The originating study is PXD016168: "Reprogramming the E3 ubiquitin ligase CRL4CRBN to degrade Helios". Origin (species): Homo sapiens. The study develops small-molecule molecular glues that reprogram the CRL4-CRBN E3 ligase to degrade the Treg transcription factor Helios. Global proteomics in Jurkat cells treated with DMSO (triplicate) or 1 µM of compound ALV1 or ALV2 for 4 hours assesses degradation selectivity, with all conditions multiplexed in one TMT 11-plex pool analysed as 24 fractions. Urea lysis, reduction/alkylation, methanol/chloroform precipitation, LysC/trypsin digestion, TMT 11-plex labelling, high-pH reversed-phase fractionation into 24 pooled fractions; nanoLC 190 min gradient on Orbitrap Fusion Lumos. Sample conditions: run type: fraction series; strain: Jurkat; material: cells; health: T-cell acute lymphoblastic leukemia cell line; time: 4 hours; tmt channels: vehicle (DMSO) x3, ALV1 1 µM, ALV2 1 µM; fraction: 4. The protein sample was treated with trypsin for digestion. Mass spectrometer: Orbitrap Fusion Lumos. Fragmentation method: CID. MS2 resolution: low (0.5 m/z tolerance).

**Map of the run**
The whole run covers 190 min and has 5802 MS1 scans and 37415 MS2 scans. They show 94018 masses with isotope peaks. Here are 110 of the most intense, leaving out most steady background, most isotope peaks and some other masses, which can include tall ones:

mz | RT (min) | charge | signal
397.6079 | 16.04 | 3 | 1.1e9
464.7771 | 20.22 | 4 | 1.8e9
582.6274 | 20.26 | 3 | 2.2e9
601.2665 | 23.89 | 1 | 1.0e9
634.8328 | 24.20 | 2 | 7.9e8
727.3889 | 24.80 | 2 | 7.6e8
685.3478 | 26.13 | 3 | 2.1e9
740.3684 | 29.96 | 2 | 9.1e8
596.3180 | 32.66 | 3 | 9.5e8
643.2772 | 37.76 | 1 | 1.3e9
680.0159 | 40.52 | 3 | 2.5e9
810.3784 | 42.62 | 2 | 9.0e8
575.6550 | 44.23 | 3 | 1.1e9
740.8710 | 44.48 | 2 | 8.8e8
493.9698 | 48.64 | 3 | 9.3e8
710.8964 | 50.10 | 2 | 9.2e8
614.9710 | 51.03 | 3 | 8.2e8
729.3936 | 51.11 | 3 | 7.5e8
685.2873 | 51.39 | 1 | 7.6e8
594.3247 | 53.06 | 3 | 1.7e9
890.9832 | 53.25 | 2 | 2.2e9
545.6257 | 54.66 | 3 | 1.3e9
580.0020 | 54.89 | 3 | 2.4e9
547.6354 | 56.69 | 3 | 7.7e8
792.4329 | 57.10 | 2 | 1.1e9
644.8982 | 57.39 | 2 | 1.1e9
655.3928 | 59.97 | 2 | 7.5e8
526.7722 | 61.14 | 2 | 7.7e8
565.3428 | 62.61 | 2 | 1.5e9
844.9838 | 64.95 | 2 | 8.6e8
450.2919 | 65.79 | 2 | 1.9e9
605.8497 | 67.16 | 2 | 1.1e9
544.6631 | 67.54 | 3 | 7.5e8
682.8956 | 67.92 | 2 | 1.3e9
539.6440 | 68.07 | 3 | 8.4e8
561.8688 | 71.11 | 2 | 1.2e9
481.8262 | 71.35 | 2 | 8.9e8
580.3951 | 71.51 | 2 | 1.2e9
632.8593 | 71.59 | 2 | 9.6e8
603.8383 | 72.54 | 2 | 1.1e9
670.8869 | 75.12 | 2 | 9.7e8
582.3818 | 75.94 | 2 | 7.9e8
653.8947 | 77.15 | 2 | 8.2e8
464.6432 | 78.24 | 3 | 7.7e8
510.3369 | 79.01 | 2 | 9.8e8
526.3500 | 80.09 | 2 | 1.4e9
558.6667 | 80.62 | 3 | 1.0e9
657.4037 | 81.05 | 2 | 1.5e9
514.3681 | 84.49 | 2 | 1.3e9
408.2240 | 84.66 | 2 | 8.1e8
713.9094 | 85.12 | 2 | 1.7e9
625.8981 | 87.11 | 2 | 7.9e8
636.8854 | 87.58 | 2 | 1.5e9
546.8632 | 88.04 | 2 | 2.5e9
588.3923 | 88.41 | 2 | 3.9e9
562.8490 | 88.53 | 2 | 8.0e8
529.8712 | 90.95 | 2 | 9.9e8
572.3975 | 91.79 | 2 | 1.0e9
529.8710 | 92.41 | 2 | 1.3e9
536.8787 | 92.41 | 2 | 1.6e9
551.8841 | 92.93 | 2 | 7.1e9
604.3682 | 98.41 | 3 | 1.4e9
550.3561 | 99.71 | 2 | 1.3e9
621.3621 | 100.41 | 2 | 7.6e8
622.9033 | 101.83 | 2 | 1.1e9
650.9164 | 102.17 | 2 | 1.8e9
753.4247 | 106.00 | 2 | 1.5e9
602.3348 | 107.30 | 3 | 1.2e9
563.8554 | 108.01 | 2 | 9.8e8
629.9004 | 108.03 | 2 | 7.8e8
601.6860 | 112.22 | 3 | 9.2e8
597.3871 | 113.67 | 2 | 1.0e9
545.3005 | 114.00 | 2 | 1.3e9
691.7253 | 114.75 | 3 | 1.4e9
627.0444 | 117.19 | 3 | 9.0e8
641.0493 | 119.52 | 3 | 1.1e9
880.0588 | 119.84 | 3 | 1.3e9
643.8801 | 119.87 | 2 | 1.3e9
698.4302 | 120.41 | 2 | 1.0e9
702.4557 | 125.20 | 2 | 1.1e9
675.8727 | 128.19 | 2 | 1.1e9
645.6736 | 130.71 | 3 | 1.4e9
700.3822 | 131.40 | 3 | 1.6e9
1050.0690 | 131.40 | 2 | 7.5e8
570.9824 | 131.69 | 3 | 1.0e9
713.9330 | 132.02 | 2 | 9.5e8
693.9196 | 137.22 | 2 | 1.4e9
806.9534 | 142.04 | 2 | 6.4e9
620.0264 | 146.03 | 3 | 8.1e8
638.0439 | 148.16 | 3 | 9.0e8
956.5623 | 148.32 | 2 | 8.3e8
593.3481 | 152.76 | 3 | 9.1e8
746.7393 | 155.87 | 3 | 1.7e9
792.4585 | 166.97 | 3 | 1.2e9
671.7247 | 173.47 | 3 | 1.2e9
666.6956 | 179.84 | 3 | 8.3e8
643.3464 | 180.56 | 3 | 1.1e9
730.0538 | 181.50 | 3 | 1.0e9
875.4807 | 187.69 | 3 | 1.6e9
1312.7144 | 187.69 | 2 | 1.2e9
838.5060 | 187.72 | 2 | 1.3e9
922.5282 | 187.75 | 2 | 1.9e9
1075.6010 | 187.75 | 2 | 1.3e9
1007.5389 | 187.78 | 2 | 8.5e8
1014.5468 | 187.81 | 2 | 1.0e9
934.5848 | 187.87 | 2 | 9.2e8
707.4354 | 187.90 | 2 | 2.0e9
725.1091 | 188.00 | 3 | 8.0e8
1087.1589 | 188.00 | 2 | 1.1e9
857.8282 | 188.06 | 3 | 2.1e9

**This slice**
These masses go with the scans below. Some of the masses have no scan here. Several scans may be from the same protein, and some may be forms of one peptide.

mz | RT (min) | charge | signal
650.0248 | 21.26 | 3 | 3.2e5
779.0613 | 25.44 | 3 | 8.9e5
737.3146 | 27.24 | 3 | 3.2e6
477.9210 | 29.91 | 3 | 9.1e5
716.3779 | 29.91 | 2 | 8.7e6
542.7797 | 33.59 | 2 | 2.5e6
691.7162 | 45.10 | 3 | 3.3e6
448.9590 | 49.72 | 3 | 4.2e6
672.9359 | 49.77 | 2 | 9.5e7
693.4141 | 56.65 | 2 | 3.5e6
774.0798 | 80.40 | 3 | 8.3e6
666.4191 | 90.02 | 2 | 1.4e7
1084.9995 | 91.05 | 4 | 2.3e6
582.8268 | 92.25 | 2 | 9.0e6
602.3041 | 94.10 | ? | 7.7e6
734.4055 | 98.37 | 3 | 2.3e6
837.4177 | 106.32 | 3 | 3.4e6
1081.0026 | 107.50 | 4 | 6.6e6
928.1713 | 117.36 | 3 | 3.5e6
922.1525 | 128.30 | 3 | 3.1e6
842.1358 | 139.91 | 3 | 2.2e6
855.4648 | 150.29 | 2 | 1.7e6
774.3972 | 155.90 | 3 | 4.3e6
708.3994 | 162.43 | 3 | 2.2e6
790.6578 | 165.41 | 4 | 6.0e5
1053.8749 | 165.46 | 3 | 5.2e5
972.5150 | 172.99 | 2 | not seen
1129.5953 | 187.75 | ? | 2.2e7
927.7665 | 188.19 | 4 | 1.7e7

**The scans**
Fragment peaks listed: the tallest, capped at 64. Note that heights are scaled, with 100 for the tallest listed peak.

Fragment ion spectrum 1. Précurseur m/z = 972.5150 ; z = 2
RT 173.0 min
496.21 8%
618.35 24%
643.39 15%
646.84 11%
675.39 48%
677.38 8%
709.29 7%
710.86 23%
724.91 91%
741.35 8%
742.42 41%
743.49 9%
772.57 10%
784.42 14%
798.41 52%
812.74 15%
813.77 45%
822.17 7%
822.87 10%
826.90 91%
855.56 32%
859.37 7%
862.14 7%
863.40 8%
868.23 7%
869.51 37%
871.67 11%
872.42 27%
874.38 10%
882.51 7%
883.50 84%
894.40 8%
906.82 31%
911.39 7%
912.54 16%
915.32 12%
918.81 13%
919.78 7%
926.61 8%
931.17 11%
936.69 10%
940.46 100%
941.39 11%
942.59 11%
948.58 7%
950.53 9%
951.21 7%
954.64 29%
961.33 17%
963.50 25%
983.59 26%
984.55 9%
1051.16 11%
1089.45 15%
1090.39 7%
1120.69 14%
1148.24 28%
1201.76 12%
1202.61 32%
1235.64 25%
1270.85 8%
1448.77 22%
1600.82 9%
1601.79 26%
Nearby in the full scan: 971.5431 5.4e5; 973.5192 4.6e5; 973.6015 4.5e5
Fragment ions:
  496.21 y4
  709.29 y7
  961.33 y9
  1089.45 y11
  1202.61 y12
  1601.79 y16
  643.39 b4
  742.42 b5
  855.56 b6
  912.54 b7
  983.59 b8
  1120.69 b9
  1235.64 b10
  618.35 b10^2
  646.84 b11^2
  675.39 b12^2
  1448.77 b13
  724.91 b13^2
  798.41 b14^2
  826.90 b15^2
  883.50 b16^2
  894.40 b7-H2O
  963.50 prec-H2O^2
  743.49 b5+i
  984.55 b8+i
  1090.39 y11+i
Interpretation: (tmt)-ITQAVLGAHDGGVFGLC(cam)
How sure: very high
From: Echinoderm microtubule-associated protein-like 2 (EML2, O95834)

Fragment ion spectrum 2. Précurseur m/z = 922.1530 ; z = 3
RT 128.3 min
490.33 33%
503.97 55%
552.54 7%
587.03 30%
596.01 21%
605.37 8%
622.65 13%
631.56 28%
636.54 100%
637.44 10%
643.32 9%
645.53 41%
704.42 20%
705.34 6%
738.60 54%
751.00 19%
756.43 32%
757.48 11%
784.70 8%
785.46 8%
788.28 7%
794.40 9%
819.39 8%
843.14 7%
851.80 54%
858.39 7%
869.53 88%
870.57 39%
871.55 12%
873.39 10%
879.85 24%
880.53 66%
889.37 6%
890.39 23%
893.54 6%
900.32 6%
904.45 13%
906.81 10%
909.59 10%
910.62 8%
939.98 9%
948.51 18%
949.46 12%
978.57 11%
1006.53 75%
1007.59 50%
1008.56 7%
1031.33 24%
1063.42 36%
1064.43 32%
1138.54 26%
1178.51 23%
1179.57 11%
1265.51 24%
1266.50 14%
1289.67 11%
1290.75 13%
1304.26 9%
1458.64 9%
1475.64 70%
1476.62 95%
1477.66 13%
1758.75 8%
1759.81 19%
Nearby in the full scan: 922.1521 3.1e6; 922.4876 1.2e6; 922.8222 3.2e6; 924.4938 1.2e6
Fragment ions:
  490.33 y2
  605.37 y3
  704.42 y4
  819.39 y5
  1063.42 y7
  1178.51 y8
  1265.51 y9
  1475.64 y11
  738.60 y11^2
  788.28 y12^2
  1758.75 y14
  879.85 y14^2
  643.32 b4
  756.43 b5
  869.53 b6
  1006.53 b7
  503.97 b7^2
  552.54 b8^2
  596.01 b9^2
  1289.67 b10
  645.53 b10^2
  794.40 b13^2
  851.80 b14^2
  1031.33 b17^2
  1458.64 y11-NH3
  636.54 b10-H2O^2
  978.57 a7
  948.51 y6 or y15^2
  705.34 y4+i
  757.48 b5+i
  870.57 b6+i
  1007.59 b7+i
  1179.57 y8+i
  1266.50 y9+i
Interpretation: (tmt)-EIGNLLHPSVPISN(deam)DEDVDNK(tmt)
How sure: high
From: Serine--tRNA ligase, cytoplasmic (SARS1, P49591)

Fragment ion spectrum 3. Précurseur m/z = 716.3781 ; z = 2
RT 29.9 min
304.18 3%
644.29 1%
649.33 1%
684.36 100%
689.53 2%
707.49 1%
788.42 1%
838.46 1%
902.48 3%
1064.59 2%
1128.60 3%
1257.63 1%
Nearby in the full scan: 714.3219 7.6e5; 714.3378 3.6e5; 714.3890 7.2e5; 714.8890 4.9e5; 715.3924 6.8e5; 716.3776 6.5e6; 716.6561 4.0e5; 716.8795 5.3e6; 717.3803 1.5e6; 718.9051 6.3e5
Fragment ions:
  304.18 y2
  644.29 y5
  788.42 b5
  902.48 b6
  1128.60 b8
  1257.63 b9
Interpretation: (tmt)-AM(ox)LQVNPEER
How sure: high
From: Cyclin-G-associated kinase (GAK, O14976)

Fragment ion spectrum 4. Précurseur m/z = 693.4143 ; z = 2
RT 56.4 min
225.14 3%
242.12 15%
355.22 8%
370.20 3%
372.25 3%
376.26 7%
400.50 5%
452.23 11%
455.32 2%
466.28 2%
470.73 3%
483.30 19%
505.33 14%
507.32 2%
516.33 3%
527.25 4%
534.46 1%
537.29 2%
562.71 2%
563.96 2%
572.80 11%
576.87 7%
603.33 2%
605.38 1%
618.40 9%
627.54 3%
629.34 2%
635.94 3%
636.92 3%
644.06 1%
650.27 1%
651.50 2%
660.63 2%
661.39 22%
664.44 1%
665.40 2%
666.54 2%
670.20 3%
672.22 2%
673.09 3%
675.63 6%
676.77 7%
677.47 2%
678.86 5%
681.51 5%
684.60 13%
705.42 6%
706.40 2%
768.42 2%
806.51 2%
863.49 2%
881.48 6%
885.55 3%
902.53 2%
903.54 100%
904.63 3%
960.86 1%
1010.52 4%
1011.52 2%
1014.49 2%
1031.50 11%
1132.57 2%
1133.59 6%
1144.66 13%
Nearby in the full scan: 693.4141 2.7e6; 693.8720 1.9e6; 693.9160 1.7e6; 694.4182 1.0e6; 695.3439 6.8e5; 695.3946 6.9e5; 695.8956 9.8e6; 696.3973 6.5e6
Fragment ions:
  376.26 y1
  505.33 y2
  618.40 y3
  705.42 y4
  903.54 y6
  452.23 y6^2
  1031.50 y7
  516.33 y7^2
  1144.66 y8
  572.80 y8^2
  242.12 b2
  355.22 b3
  483.30 b4
  681.51 b6
  768.42 b7
  881.48 b8
  1010.52 b9
  885.55 y6-H2O
  225.14 b2-NH3
  466.28 b4-NH3
  863.49 b8-H2O
  684.60 prec-H2O^2
  706.40 y4+i
  904.63 y6+i
  1011.52 b9+i
Interpretation: IQLQPTSIEK(tmt)
How sure: very high
From: Mannose-1-phosphate guanylyltransferase catalytic subunit beta (GMPPB, Q9Y5P6)

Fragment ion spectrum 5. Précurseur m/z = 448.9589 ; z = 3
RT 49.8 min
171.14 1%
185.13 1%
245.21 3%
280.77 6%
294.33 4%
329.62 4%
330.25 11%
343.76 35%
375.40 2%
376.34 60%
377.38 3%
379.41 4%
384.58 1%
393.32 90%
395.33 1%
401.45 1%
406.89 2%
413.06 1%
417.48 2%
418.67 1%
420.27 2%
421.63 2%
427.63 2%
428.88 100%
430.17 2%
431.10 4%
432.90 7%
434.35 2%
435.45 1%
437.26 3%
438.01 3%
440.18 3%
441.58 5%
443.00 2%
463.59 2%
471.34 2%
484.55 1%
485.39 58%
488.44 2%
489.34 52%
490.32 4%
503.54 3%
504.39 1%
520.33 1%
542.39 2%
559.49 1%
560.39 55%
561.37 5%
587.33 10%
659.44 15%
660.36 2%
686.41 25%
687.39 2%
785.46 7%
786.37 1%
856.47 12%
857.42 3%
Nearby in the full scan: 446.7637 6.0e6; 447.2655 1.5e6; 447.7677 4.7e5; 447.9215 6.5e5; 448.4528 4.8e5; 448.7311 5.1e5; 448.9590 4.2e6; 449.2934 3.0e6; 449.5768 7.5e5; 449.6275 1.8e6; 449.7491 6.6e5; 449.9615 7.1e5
Fragment ions:
  376.34 y1
  489.34 y2
  245.21 y2^2
  560.39 y3
  280.77 y3^2
  659.44 y4
  330.25 y4^2
  587.33 b3
  686.41 b4
  343.76 b4^2
  785.46 b5
  393.32 b5^2
  856.47 b6
  428.88 b6^2
  485.39 b7^2
  471.34 y2-H2O
  377.38 y1+i
  490.32 y2+i
  561.37 y3+i
  660.36 y4+i
  687.39 b4+i
  786.37 b5+i
  857.42 b6+i
Interpretation: (tmt)-TQQVVAIK(tmt)
How sure: very high
From: Serine/threonine-protein kinase 26 (STK26, Q9P289)

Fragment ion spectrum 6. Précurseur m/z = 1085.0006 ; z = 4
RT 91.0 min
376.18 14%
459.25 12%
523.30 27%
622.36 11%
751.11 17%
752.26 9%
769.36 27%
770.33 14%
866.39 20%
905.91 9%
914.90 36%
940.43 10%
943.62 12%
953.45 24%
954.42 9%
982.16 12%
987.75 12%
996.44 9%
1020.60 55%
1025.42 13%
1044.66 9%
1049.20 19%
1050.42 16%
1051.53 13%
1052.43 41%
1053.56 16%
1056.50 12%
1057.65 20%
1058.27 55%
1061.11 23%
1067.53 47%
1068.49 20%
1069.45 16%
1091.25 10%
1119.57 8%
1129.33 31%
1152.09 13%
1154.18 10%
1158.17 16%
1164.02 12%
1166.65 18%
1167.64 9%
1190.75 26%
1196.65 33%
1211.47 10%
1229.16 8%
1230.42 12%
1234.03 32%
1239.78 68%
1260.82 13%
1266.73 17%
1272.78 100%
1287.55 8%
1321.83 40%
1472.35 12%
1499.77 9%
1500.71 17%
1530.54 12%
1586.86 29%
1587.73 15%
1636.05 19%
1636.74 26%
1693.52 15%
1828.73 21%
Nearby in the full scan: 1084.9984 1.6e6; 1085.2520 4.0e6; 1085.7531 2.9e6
Fragment ions:
  523.30 y2
  622.36 y3
  866.39 y5
  953.45 y6
  1067.53 y7
  1166.65 y8
  1061.11 b18^2
  1154.18 b20^2
  943.62 b24^3
  1472.35 b25^2
  1636.05 b28^2
  1129.33 b29^3
  1158.17 b30^3
  1196.65 b31^3
  769.36 b5-NH3
  1586.86 b28-H3PO4^2
  459.25 a2
  376.18 y1 or y4^2
  1058.27 b28-H3PO4^3 or b27^3
  770.33 b5-NH3+i
  954.42 y6+i
  1068.49 y7+i
  1167.64 y8+i
Interpretation: (tmt)-RTSDPSAAVNHVSSTTS(ph)LGENYEDDDLVNSDEVM(ox)K(tmt)
How sure: very low
Runners-up: (tmt)-RTSDPSAAVNHVSS(ph)TTSLGENYEDDDLVNSDEVM(ox)K(tmt) (very low); (tmt)-RTSDPSAAVNHVS(ph)STTSLGENYEDDDLVNSDEVM(ox)K(tmt) (very low); (tmt)-RTSDPSAAVNHVSSTT(ph)SLGENYEDDDLVNSDEVM(ox)K(tmt) (very low)
The site of the modification is ambiguous.
From: Atlastin-2 (ATL2, Q8NHH9), if the peptide is right

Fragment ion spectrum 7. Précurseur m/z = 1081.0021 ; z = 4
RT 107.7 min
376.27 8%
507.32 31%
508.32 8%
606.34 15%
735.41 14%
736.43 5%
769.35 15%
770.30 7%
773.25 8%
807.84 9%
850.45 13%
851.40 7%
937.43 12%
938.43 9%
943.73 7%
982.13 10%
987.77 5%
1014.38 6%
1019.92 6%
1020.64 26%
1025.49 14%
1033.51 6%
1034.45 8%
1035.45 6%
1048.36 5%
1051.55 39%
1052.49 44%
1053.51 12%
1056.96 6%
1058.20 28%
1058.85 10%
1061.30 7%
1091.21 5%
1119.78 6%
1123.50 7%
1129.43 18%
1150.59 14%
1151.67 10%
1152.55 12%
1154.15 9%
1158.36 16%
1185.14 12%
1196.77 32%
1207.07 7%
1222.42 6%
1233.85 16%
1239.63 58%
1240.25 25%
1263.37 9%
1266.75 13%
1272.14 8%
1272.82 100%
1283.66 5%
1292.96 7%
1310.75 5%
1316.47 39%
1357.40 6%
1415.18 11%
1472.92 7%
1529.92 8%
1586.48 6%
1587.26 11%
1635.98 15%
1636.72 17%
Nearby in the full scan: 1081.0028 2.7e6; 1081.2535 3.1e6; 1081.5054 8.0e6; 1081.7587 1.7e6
Fragment ions:
  376.27 y1
  507.32 y2
  606.34 y3
  735.41 y4
  850.45 y5
  937.43 y6
  1051.55 y7
  1150.59 y8
  1061.30 b18^2
  1154.15 b20^2
  807.84 b21^3
  1357.40 b23^2
  982.13 b25^3
  1529.92 b26^2
  1635.98 b28^2
  1033.51 y7-H2O
  1034.45 y7-NH3
  769.35 b5-NH3
  1058.20 b28-H3PO4^3 or b27^3
  1239.63 b33-H3PO4^3 or b32^3
  736.43 y4+i
  770.30 b5-NH3+i
  851.40 y5+i
  1151.67 y8+i
Interpretation: (tmt)-RTSDPSAAVNHVSSTTS(ph)LGENYEDDDLVNSDEVMK(tmt)
How sure: very low
Runners-up: (tmt)-RTSDPSAAVNHVSS(ph)TTSLGENYEDDDLVNSDEVMK(tmt) (very low); (tmt)-RTSDPSAAVNHVS(ph)STTSLGENYEDDDLVNSDEVMK(tmt) (very low); (tmt)-RTSDPSAAVNHVSSTT(ph)SLGENYEDDDLVNSDEVMK(tmt) (very low)
The site of the modification is ambiguous.
From: Atlastin-2 (ATL2, Q8NHH9)

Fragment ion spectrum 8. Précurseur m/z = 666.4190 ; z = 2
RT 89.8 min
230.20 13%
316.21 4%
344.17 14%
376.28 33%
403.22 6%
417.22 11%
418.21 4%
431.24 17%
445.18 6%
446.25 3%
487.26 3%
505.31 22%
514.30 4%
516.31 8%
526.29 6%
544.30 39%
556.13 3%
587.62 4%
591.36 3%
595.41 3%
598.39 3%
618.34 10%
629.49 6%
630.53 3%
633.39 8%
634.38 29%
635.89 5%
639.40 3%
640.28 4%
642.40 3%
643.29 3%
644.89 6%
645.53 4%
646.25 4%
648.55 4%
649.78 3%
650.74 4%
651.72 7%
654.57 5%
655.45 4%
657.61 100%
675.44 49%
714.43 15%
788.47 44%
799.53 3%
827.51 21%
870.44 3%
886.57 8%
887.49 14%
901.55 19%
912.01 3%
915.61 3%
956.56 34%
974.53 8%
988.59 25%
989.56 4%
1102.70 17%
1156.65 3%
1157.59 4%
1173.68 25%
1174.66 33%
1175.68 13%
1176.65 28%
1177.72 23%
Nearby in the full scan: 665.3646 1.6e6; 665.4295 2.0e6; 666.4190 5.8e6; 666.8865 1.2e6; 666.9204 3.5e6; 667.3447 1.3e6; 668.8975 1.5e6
Fragment ions:
  376.28 y1
  505.31 y2
  618.34 y3
  675.44 y4
  788.47 y5
  901.55 y6
  988.59 y7
  344.17 b1
  431.24 b2
  544.30 b3
  714.43 b5
  827.51 b6
  956.56 b7
  487.26 y2-H2O
  526.29 b3-H2O
  639.40 b4-H2O
  316.21 a1
  403.22 a2
  516.31 a3
  799.53 a6
  657.61 prec-H2O^2
  989.56 y7+i
Interpretation: (tmt)-NSLLGLEK(tmt)
How sure: very high
From: Butyrophilin subfamily 3 member A2 (BTN3A2, P78410) (or a close relative)

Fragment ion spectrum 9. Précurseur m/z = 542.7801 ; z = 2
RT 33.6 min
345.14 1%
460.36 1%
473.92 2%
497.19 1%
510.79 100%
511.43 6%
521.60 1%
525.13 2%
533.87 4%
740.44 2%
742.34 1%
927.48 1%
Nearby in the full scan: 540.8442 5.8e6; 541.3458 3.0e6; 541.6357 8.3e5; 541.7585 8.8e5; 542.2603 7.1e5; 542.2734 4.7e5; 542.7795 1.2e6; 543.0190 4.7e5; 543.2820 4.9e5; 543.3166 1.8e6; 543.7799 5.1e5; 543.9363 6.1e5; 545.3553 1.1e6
Fragment ions:
  533.87 prec-H2O^2
Interpretation: (tmt)-IMMM(ox)GTR
How sure: low
Runners-up: (tmt)-IMM(ox)MGTR (low); (tmt)-IM(ox)MMGTR (very low)
The site of the modification is ambiguous.
From: Ubiquitin-like domain-containing CTD phosphatase 1 (UBLCP1, Q8WVY7)

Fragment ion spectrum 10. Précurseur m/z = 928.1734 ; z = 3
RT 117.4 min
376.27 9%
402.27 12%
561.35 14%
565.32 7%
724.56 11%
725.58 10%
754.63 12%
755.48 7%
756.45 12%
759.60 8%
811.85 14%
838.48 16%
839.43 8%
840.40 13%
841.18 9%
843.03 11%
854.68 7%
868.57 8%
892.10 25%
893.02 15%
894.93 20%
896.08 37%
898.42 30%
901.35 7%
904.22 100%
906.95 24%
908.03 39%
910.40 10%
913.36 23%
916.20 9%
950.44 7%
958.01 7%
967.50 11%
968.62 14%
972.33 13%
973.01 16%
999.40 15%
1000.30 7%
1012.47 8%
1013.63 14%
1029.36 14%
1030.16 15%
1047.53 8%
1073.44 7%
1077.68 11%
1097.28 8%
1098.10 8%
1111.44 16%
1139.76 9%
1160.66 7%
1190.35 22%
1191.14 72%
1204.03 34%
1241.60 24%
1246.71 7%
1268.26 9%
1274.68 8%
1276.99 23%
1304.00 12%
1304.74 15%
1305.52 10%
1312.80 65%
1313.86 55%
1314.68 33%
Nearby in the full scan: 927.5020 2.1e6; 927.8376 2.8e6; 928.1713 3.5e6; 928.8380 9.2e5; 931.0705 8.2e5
Fragment ions: none made
Interpretation: unidentified

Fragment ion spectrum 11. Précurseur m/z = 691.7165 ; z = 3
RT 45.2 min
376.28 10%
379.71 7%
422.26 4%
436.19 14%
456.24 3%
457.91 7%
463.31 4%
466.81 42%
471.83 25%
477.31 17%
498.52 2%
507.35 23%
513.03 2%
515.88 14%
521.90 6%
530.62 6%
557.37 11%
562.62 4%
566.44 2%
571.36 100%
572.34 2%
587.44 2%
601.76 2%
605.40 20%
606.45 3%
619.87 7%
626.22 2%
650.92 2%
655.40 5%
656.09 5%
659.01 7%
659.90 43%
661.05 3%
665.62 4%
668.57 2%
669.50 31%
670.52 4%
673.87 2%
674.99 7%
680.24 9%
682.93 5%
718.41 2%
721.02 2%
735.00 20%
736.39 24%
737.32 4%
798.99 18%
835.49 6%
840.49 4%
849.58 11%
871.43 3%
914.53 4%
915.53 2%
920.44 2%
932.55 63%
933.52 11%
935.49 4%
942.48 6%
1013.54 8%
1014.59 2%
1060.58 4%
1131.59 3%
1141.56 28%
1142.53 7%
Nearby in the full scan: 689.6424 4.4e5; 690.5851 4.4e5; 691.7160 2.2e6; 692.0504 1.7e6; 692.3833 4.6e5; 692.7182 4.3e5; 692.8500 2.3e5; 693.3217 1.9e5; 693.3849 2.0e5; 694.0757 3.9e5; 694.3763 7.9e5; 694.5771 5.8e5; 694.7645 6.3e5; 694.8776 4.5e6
Fragment ions:
  376.28 y1
  477.31 y2
  605.40 y3
  736.39 y4
  835.49 y5
  932.55 y6
  466.81 y6^2
  1060.58 y7
  1131.59 y8
  566.44 y8^2
  379.71 b4^2
  871.43 b5
  436.19 b5^2
  942.48 b6
  471.83 b6^2
  1013.54 b7
  507.35 b7^2
  1141.56 b8
  571.36 b8^2
  619.87 b9^2
  669.50 b10^2
  735.00 b11^2
  798.99 b12^2
  849.58 b13^2
  587.44 y3-H2O
  718.41 y4-H2O
  557.37 y8-H2O^2
  606.45 y3+i
  737.32 y4+i
  933.52 y6+i
  1014.59 b7+i
  1142.53 b8+i
Interpretation: (tmt)-YHNNLAAQPVMQTK(tmt)
How sure: very high
From: Kelch-like protein 36 (KLHL36, Q8N4N3)

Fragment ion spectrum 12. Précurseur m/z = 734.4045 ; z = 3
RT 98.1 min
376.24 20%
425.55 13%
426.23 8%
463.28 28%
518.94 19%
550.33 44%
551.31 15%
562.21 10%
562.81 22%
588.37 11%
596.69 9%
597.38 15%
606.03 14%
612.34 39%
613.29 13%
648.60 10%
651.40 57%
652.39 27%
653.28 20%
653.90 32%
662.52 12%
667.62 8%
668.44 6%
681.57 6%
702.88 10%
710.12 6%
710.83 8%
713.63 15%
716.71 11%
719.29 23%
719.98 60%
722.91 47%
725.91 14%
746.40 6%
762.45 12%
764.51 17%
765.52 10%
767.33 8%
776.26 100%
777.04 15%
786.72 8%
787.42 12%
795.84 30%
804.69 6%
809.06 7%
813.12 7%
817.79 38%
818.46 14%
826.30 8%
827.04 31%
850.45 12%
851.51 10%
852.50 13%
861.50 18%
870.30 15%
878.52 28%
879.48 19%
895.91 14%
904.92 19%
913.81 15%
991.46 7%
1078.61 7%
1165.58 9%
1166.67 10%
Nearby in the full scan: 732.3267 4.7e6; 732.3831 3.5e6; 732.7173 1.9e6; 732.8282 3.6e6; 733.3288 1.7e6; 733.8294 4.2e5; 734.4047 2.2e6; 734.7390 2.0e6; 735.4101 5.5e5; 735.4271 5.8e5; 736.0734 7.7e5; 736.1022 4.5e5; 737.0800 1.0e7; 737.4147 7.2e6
Fragment ions:
  376.24 y1
  463.28 y2
  550.33 y3
  651.40 y4
  764.51 y5
  878.52 y6
  991.46 y7
  1078.61 y8
  1165.58 y9
  795.84 y12^2
  426.23 b2
  612.34 b4
  850.45 b6
  518.94 b7^2
  562.21 b8^2
  606.03 b9^2
  662.52 b10^2
  719.29 b11^2
  776.26 b12^2
  870.30 b14^2
  913.81 b15^2
  746.40 y5-H2O
  551.31 y3+i
  613.29 b4+i
  652.39 y4+i
  765.52 y5+i
  879.48 y6+i
Interpretation: (tmt)-PVADTHWSSLNLTSSK(tmt)
How sure: very high
From: Neurofibromin (NF1, P21359)

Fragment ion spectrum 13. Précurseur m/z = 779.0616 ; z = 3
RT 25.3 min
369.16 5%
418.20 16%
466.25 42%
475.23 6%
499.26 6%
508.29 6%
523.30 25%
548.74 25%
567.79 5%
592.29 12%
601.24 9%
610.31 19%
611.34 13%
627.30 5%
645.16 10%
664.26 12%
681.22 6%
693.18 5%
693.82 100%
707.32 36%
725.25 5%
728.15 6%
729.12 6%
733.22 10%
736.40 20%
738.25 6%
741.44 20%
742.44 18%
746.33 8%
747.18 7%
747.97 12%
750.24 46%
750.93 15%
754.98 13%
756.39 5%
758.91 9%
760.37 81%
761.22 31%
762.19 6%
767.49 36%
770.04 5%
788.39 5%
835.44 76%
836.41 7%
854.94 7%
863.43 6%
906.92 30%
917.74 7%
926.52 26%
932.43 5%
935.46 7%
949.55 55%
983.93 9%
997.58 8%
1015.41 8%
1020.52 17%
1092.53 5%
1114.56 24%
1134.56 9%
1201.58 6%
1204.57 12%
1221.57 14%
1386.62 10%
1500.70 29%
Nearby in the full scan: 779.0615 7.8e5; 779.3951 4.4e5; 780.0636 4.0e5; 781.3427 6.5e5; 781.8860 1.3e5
Fragment ions:
  369.16 y3
  466.25 y4
  523.30 y5
  610.31 y6
  738.25 y7
  835.44 y8
  418.20 y8^2
  949.55 y9
  475.23 y9^2
  1020.52 y10
  1134.56 y11
  567.79 y11^2
  1221.57 y12
  788.39 y16^2
  760.37 b5
  1015.41 b8
  508.29 b8^2
  1114.56 b9
  1201.58 b10
  601.24 b10^2
  1386.62 b12
  693.82 b12^2
  1500.70 b13
  750.93 b13^2
  906.92 b16^2
  935.46 b17^2
  983.93 b18^2
  932.43 y9-NH3
  1204.57 y12-NH3
  926.52 b17-H2O^2
  761.22 b5+i
  836.41 y8+i
Interpretation: (tmt)-TC(cam)TPAPGTVSNANPQSGPPPR
How sure: very high
From: Histone-lysine N-methyltransferase 2C (KMT2C, Q8NEZ4)

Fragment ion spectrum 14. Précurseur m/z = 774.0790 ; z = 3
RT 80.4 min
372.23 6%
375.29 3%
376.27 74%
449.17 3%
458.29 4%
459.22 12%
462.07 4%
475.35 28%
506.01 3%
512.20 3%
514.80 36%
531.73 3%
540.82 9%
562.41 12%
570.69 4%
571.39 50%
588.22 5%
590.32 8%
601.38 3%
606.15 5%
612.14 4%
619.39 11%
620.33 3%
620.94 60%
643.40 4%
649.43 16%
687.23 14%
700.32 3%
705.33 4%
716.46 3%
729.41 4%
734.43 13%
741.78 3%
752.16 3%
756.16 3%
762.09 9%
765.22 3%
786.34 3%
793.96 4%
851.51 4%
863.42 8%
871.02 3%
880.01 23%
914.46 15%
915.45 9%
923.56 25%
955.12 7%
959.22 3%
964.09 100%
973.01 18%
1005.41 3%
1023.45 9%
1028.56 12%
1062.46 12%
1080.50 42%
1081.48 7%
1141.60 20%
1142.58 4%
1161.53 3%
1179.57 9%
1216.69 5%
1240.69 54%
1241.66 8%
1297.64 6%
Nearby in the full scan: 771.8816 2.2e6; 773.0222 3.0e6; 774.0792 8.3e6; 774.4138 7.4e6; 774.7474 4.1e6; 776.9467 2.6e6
Fragment ions:
  376.27 y1
  475.35 y2
  562.41 y3
  619.39 y4
  734.43 y5
  863.42 y6
  1023.45 y7
  512.20 y7^2
  1080.50 y8
  540.82 y8^2
  1179.57 y9
  590.32 y9^2
  372.23 b2
  459.22 b3
  643.40 b5
  700.32 b6
  1028.56 b9
  514.80 b9^2
  1141.60 b10
  571.39 b10^2
  1240.69 b11
  620.94 b11^2
  1297.64 b12
  649.43 b12^2
  729.41 b13^2
  793.96 b14^2
  851.51 b15^2
  880.01 b16^2
  923.56 b17^2
  973.01 b18^2
  601.38 y4-H2O
  716.46 y5-H2O
  1005.41 y7-H2O
  1062.46 y8-H2O
  1161.53 y9-H2O
  871.02 b16-H2O^2
  914.46 b17-H2O^2
  964.09 b18-H2O^2
  620.33 y4+i
  1081.48 y8+i
  1142.58 b10+i
  1241.66 b11+i
Interpretation: (tmt)-AASPSGSQLLVGC(cam)EDGSVK(tmt)
How sure: very high
From: U3 small nucleolar RNA-associated protein 4 homolog (UTP4, Q969X6)

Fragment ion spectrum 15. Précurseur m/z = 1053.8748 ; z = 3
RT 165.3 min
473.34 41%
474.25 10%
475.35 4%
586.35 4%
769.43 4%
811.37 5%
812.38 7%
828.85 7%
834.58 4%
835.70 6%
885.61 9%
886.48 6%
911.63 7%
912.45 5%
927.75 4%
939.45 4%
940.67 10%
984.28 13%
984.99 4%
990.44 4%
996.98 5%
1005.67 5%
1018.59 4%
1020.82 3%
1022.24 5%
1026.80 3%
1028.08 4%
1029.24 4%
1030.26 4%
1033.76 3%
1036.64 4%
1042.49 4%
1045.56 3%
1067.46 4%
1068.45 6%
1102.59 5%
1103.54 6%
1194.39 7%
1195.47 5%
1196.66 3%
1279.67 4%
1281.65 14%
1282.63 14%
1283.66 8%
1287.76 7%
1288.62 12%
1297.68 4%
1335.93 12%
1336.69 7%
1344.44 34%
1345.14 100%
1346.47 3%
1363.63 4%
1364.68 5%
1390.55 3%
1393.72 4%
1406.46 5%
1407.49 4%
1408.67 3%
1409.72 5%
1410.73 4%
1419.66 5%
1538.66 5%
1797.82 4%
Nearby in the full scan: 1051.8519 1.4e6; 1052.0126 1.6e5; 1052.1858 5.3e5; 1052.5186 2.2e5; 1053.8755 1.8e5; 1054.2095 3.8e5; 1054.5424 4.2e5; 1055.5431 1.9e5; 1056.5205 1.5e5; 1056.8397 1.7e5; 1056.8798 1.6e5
Fragment ions:
  473.34 y2
  586.35 y3
  885.61 y6
  1045.56 y7
  1102.59 y8
  1363.63 y11
  1345.14 y24^2
  939.45 b7
  1067.46 b8
  1281.65 b10
  1409.72 b12
  927.75 b16^2
  1344.44 b24^2
  1288.62 y10-H2O
  1335.93 y24-H2O^2 or b24-NH3^2
  474.25 y2+i
  886.48 y6+i
  1282.63 b10+i
  1410.73 b12+i
Interpretation: (tmt)-QNPAEGLQTLGAQMQGGFGC(cam)GNQLPK(tmt)
How sure: very high
From: Histone-lysine N-methyltransferase 2C (KMT2C, Q8NEZ4)

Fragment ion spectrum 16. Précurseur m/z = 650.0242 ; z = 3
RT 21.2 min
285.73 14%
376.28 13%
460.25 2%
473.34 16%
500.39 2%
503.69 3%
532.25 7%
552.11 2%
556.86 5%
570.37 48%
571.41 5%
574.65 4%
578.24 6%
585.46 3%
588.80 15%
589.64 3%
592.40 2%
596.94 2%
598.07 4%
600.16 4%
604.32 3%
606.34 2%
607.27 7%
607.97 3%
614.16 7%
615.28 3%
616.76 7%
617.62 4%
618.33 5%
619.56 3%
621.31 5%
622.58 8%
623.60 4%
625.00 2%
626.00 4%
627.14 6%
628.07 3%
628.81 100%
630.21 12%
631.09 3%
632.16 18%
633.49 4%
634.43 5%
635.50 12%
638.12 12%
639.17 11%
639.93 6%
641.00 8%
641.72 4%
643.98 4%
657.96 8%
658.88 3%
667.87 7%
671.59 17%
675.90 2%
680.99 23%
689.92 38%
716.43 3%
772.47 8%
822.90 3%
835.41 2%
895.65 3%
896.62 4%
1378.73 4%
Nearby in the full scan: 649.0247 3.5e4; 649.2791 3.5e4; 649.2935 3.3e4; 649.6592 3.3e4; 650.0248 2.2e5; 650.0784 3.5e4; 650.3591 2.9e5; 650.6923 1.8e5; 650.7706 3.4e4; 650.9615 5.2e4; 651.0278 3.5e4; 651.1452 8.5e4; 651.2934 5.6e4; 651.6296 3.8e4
Fragment ions:
  376.28 y1
  473.34 y2
  570.37 y3
  285.73 y3^2
  671.59 y4
  772.47 y5
  460.25 b5^2
  503.69 b6^2
  532.25 b7^2
  588.80 b8^2
  1378.73 b10
  689.92 b10^2
  630.21 b9-H2O^2
  680.99 b10-H2O^2
  571.41 y3+i
Interpretation: (tmt)-RQEM(ox)ESGITTPPK(tmt)
How sure: very high
From: Neurofibromin (NF1, P21359)

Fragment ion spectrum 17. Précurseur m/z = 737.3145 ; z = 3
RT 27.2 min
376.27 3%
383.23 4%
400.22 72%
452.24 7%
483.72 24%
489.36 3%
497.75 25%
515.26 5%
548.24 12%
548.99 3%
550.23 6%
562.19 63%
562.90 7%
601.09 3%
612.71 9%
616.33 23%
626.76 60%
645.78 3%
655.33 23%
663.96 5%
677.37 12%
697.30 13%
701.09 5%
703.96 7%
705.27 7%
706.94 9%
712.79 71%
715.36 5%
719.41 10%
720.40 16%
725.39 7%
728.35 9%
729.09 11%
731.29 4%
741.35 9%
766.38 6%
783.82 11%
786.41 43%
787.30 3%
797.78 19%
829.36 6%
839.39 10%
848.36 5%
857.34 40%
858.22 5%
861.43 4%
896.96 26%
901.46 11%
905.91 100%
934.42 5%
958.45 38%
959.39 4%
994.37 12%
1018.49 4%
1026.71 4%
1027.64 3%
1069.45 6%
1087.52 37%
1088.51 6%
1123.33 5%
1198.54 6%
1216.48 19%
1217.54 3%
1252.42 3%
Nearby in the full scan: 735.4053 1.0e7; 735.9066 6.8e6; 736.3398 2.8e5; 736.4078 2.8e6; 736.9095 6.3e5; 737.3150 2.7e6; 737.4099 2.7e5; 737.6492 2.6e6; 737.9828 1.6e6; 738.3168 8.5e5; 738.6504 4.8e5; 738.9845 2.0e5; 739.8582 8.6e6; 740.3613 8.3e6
Fragment ions:
  400.22 y4
  515.26 y5
  616.33 y6
  786.41 y8
  901.46 y9
  958.45 y10
  1087.52 y11
  1216.48 y12
  677.37 y13^2
  550.23 b2
  697.30 b3
  857.34 b4
  994.37 b5
  497.75 b5^2
  1123.33 b6
  562.19 b6^2
  1252.42 b7
  626.76 b7^2
  655.33 b8^2
  712.79 b9^2
  741.35 b10^2
  797.78 b11^2
  848.36 b12^2
  905.91 b13^2
  934.42 b14^2
  1018.49 b16^2
  383.23 y4-NH3
  1069.45 y11-H2O
  1198.54 y12-H2O
  896.96 b13-H2O^2
  829.36 a4
  839.39 b12-H2O^2 or b4-H2O
  787.30 y8+i
  858.22 b4+i
  959.39 y10+i
  1088.51 y11+i
  1217.54 y12+i
Interpretation: (tmt)-C(cam)C(cam)FC(cam)HEEGDGLTDGPAR
How sure: very high
From: Histone-lysine N-methyltransferase 2C (KMT2C, Q8NEZ4)

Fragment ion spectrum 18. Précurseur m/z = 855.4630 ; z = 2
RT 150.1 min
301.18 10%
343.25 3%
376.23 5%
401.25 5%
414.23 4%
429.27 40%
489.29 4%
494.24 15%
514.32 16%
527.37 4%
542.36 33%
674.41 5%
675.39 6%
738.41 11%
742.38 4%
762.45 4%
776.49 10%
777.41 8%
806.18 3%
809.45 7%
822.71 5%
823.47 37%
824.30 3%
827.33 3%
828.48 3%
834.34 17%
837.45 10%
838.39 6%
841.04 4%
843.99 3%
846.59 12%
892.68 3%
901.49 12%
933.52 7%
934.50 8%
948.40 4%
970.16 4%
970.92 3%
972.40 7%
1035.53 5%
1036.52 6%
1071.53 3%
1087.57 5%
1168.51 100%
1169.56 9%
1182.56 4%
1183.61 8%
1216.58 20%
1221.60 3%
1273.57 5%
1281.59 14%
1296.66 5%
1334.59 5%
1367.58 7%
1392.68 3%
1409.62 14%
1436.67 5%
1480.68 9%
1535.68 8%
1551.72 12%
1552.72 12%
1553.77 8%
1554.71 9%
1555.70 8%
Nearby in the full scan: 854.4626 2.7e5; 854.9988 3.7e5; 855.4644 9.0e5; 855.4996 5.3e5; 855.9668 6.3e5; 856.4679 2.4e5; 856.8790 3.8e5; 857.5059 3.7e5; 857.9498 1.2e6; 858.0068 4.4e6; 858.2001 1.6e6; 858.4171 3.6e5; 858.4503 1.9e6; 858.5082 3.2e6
Fragment ions:
  494.24 y4
  809.45 y6
  972.40 y7
  1071.53 y8
  1168.51 y9
  1281.59 y10
  1409.62 y11
  301.18 b1
  429.27 b2
  542.36 b3
  738.41 b5
  901.49 b6
  1087.57 b7
  1216.58 b8
  1273.57 b9
  1436.67 b10
  1535.68 b11
  1392.68 y11-NH3
  401.25 a2
  514.32 a3
  846.59 prec-H2O^2
  1169.56 y9+i
Interpretation: (tmt)-AQIPVYWEGYVR
How sure: very high
From: Transmembrane protein 70, mitochondrial (TMEM70, Q9BUB7)

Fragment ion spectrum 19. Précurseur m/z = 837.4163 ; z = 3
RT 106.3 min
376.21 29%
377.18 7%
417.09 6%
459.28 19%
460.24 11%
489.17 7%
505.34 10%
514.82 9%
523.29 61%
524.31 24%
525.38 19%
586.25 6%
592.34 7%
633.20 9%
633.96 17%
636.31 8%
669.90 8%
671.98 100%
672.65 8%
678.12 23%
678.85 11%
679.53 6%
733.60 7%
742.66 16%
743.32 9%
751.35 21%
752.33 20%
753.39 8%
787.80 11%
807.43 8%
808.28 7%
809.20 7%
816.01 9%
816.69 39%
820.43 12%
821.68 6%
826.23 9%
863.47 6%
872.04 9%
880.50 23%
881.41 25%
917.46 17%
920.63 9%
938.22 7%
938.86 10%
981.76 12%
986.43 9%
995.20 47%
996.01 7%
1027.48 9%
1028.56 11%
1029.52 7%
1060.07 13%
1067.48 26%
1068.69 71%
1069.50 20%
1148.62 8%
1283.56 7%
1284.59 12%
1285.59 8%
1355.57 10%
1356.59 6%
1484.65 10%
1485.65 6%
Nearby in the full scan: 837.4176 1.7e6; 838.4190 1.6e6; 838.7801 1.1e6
Fragment ions:
  376.21 y1
  523.29 y2
  636.31 y3
  751.35 y4
  1027.48 y6
  678.85 y9^2
  489.17 b3
  586.25 b4
  1067.48 b9
  1283.56 b11
  742.66 b13^2
  816.01 b14^2
  863.47 y5-NH3
  669.90 y9-H2O^2
  505.34 y2-H2O or y6-H2O^2
  880.50 y5 or b15^2
  377.18 y1+i
  524.31 y2+i
Interpretation: (tmt)-DSGPPPSTVSEAEFEDIM(ox)K(tmt)
How sure: very high
From: Isoform 3 of Cleavage and polyadenylation specificity factor subunit 7 (CPSF7, Q8N684-3) (or a close relative)

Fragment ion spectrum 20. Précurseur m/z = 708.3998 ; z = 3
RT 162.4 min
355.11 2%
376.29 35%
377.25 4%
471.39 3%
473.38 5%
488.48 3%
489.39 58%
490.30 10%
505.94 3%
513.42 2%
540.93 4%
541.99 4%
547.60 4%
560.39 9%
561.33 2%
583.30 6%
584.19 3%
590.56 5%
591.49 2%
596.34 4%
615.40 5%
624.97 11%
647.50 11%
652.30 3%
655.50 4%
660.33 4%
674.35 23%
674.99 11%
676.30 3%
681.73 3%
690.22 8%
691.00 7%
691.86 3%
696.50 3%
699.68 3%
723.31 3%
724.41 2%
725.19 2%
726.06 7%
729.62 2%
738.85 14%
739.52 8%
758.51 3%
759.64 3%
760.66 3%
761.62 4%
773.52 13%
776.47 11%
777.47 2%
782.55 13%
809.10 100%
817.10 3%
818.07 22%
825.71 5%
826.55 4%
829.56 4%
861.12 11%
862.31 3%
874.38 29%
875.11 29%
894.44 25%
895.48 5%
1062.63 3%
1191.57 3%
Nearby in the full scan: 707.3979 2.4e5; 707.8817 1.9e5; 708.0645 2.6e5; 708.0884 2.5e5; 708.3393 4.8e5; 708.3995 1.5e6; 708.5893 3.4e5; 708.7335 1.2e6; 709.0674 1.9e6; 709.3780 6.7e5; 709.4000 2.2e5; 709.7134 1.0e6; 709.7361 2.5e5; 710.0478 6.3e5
Fragment ions:
  376.29 y1
  489.39 y2
  560.39 y3
  647.50 y4
  776.47 y5
  615.40 y10^2
  513.42 b3
  660.33 b4
  894.44 b6
  1062.63 b8
  1191.57 b9
  596.34 b9^2
  624.97 b10^2
  674.35 b11^2
  738.85 b12^2
  782.55 b13^2
  818.07 b14^2
  874.38 b15^2
  471.39 y2-H2O
  758.51 y5-H2O
  773.52 b13-H2O^2
  809.10 b14-H2O^2
  377.25 y1+i
  490.30 y2+i
  561.33 y3+i
  777.47 y5+i
  895.48 b6+i
Interpretation: (tmt)-IAVM(ox)SFPAEGVESALK(tmt)
How sure: very high
From: Cyclin-G-associated kinase (GAK, O14976)

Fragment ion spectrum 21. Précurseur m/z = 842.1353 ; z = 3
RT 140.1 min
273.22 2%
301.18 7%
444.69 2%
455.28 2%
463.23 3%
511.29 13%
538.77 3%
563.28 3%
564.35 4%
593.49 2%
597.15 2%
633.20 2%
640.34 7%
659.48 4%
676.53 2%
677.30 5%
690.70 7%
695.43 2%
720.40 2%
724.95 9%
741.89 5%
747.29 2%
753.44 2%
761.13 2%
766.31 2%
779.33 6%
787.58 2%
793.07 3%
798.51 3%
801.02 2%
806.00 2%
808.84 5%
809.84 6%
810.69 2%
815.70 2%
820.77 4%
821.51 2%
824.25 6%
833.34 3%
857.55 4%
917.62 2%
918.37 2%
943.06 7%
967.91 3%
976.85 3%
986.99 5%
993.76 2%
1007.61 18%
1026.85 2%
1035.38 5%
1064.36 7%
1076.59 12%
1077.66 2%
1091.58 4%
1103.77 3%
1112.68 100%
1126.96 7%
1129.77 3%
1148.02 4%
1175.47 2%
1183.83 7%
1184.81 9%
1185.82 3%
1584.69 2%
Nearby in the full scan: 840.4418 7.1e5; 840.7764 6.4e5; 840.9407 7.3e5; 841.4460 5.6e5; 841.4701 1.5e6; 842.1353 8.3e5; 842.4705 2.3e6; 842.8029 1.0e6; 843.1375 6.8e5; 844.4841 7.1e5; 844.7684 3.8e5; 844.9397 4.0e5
Fragment ions:
  511.29 y5
  640.34 y6
  1076.59 y10
  538.77 y10^2
  809.84 y15^2
  986.99 y19^2
  1064.36 y21^2
  1112.68 y22^2
  301.18 b1
  455.28 b3
  724.95 b13^2
  943.06 b17^2
  1007.61 b18^2
  273.22 a1
  1077.66 y10+i
Interpretation: (tmt)-APGPPLGSMAALRPPLEEPAAPR
How sure: very high
From: RNA-binding protein 42 (RBM42, Q9BTD8)

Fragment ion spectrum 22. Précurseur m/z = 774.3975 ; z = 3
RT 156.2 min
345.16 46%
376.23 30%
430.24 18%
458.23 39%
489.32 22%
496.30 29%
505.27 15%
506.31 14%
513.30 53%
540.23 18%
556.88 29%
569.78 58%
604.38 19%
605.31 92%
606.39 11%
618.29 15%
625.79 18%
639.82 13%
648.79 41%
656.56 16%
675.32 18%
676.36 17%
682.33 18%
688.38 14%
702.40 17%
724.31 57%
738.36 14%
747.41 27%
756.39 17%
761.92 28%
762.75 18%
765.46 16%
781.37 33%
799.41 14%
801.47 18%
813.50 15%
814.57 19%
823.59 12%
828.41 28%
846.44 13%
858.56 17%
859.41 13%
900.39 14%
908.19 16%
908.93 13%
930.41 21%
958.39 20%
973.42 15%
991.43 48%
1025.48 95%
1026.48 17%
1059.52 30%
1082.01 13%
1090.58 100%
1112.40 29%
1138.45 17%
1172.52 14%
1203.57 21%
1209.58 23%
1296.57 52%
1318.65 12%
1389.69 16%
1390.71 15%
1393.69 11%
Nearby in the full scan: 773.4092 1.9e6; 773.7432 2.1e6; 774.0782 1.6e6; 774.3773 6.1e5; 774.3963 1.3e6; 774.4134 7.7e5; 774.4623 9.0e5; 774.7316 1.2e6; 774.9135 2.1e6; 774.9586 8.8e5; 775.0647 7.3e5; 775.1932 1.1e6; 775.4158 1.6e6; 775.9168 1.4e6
Fragment ions:
  540.23 y5
  724.31 y7
  781.37 y8
  513.30 y10^2
  1112.40 y11
  556.88 y11^2
  747.41 y14^2
  828.41 b6
  991.43 b7
  1138.45 b8
  569.78 b8^2
  1209.58 b9
  605.31 b9^2
  1296.57 b10
  648.79 b10^2
  1393.69 b11
  799.41 b13^2
  973.42 b7-H2O
  639.82 b10-H2O^2
  688.38 b11-H2O^2
  761.92 b12-H2O^2
  1025.48 y10 or b18^2
Interpretation: (tmt)-TEPGTLYFASPFGPSPNGPR
How sure: very high
From: Histone-lysine N-methyltransferase 2C (KMT2C, Q8NEZ4)

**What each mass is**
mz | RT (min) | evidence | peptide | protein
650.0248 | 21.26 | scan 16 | (tmt)-RQEM(ox)ESGITTPPK(tmt) | NF1
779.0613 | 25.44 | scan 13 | (tmt)-TC(cam)TPAPGTVSNANPQSGPPPR | KMT2C
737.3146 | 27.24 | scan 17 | (tmt)-C(cam)C(cam)FC(cam)HEEGDGLTDGPAR | KMT2C
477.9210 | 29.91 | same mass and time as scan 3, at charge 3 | (tmt)-AM(ox)LQVNPEER | GAK
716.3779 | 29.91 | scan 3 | (tmt)-AM(ox)LQVNPEER | GAK
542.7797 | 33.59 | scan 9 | (tmt)-IMMM(ox)GTR (site uncertain) | UBLCP1
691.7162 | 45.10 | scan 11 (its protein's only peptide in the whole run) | (tmt)-YHNNLAAQPVMQTK(tmt) | KLHL36 (rests on one peptide)
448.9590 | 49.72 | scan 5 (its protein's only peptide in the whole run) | (tmt)-TQQVVAIK(tmt) | STK26 (rests on one peptide)
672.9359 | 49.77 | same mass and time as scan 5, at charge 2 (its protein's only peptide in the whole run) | (tmt)-TQQVVAIK(tmt) | STK26 (rests on one peptide)
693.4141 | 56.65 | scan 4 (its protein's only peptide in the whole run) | IQLQPTSIEK(tmt) | GMPPB (rests on one peptide)
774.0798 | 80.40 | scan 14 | (tmt)-AASPSGSQLLVGC(cam)EDGSVK(tmt) | UTP4
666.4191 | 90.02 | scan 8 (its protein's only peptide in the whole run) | (tmt)-NSLLGLEK(tmt) | BTN3A2 (or a close relative) (rests on one peptide)
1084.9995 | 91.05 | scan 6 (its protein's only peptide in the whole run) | (tmt)-RTSDPSAAVNHVSSTTS(ph)LGENYEDDDLVNSDEVM(ox)K(tmt) (only a guess) | ATL2, if the peptide is right (rests on one peptide)
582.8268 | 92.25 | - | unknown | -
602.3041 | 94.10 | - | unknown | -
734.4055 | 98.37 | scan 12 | (tmt)-PVADTHWSSLNLTSSK(tmt) | NF1
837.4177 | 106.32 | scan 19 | (tmt)-DSGPPPSTVSEAEFEDIM(ox)K(tmt) | CPSF7 (or a close relative)
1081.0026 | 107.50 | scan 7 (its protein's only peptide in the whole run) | (tmt)-RTSDPSAAVNHVSSTTS(ph)LGENYEDDDLVNSDEVMK(tmt) (site uncertain) | ATL2 (rests on one peptide)
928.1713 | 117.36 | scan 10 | unknown | -
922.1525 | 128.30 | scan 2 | (tmt)-EIGNLLHPSVPISN(deam)DEDVDNK(tmt) | SARS1
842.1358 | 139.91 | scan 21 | (tmt)-APGPPLGSMAALRPPLEEPAAPR | RBM42
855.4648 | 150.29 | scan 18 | (tmt)-AQIPVYWEGYVR | TMEM70
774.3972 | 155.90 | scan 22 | (tmt)-TEPGTLYFASPFGPSPNGPR | KMT2C
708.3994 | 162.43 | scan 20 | (tmt)-IAVM(ox)SFPAEGVESALK(tmt) | GAK
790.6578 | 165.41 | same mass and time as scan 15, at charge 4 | (tmt)-QNPAEGLQTLGAQMQGGFGC(cam)GNQLPK(tmt) | KMT2C
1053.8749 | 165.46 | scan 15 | (tmt)-QNPAEGLQTLGAQMQGGFGC(cam)GNQLPK(tmt) | KMT2C
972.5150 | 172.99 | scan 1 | (tmt)-ITQAVLGAHDGGVFGLC(cam) | EML2
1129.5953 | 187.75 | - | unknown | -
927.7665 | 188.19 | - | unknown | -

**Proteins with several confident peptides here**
- Scans 3 and 20: 2 peptides of Cyclin-G-associated kinase (GAK, O14976). These scans cover residues 294-303 and 417-432 of its 1311 residues.
- Scans 12 and 16: 2 peptides of Neurofibromin (NF1, P21359). These scans cover residues 1553-1568 and 2556-2568 of its 2839 residues.
- Scans 13, 15, 17 and 22: 4 peptides of Histone-lysine N-methyltransferase 2C (KMT2C, Q8NEZ4). These scans cover residues 3362-3382, 3814-3839, 4057-4076 and 4402-4418 of its 4911 residues.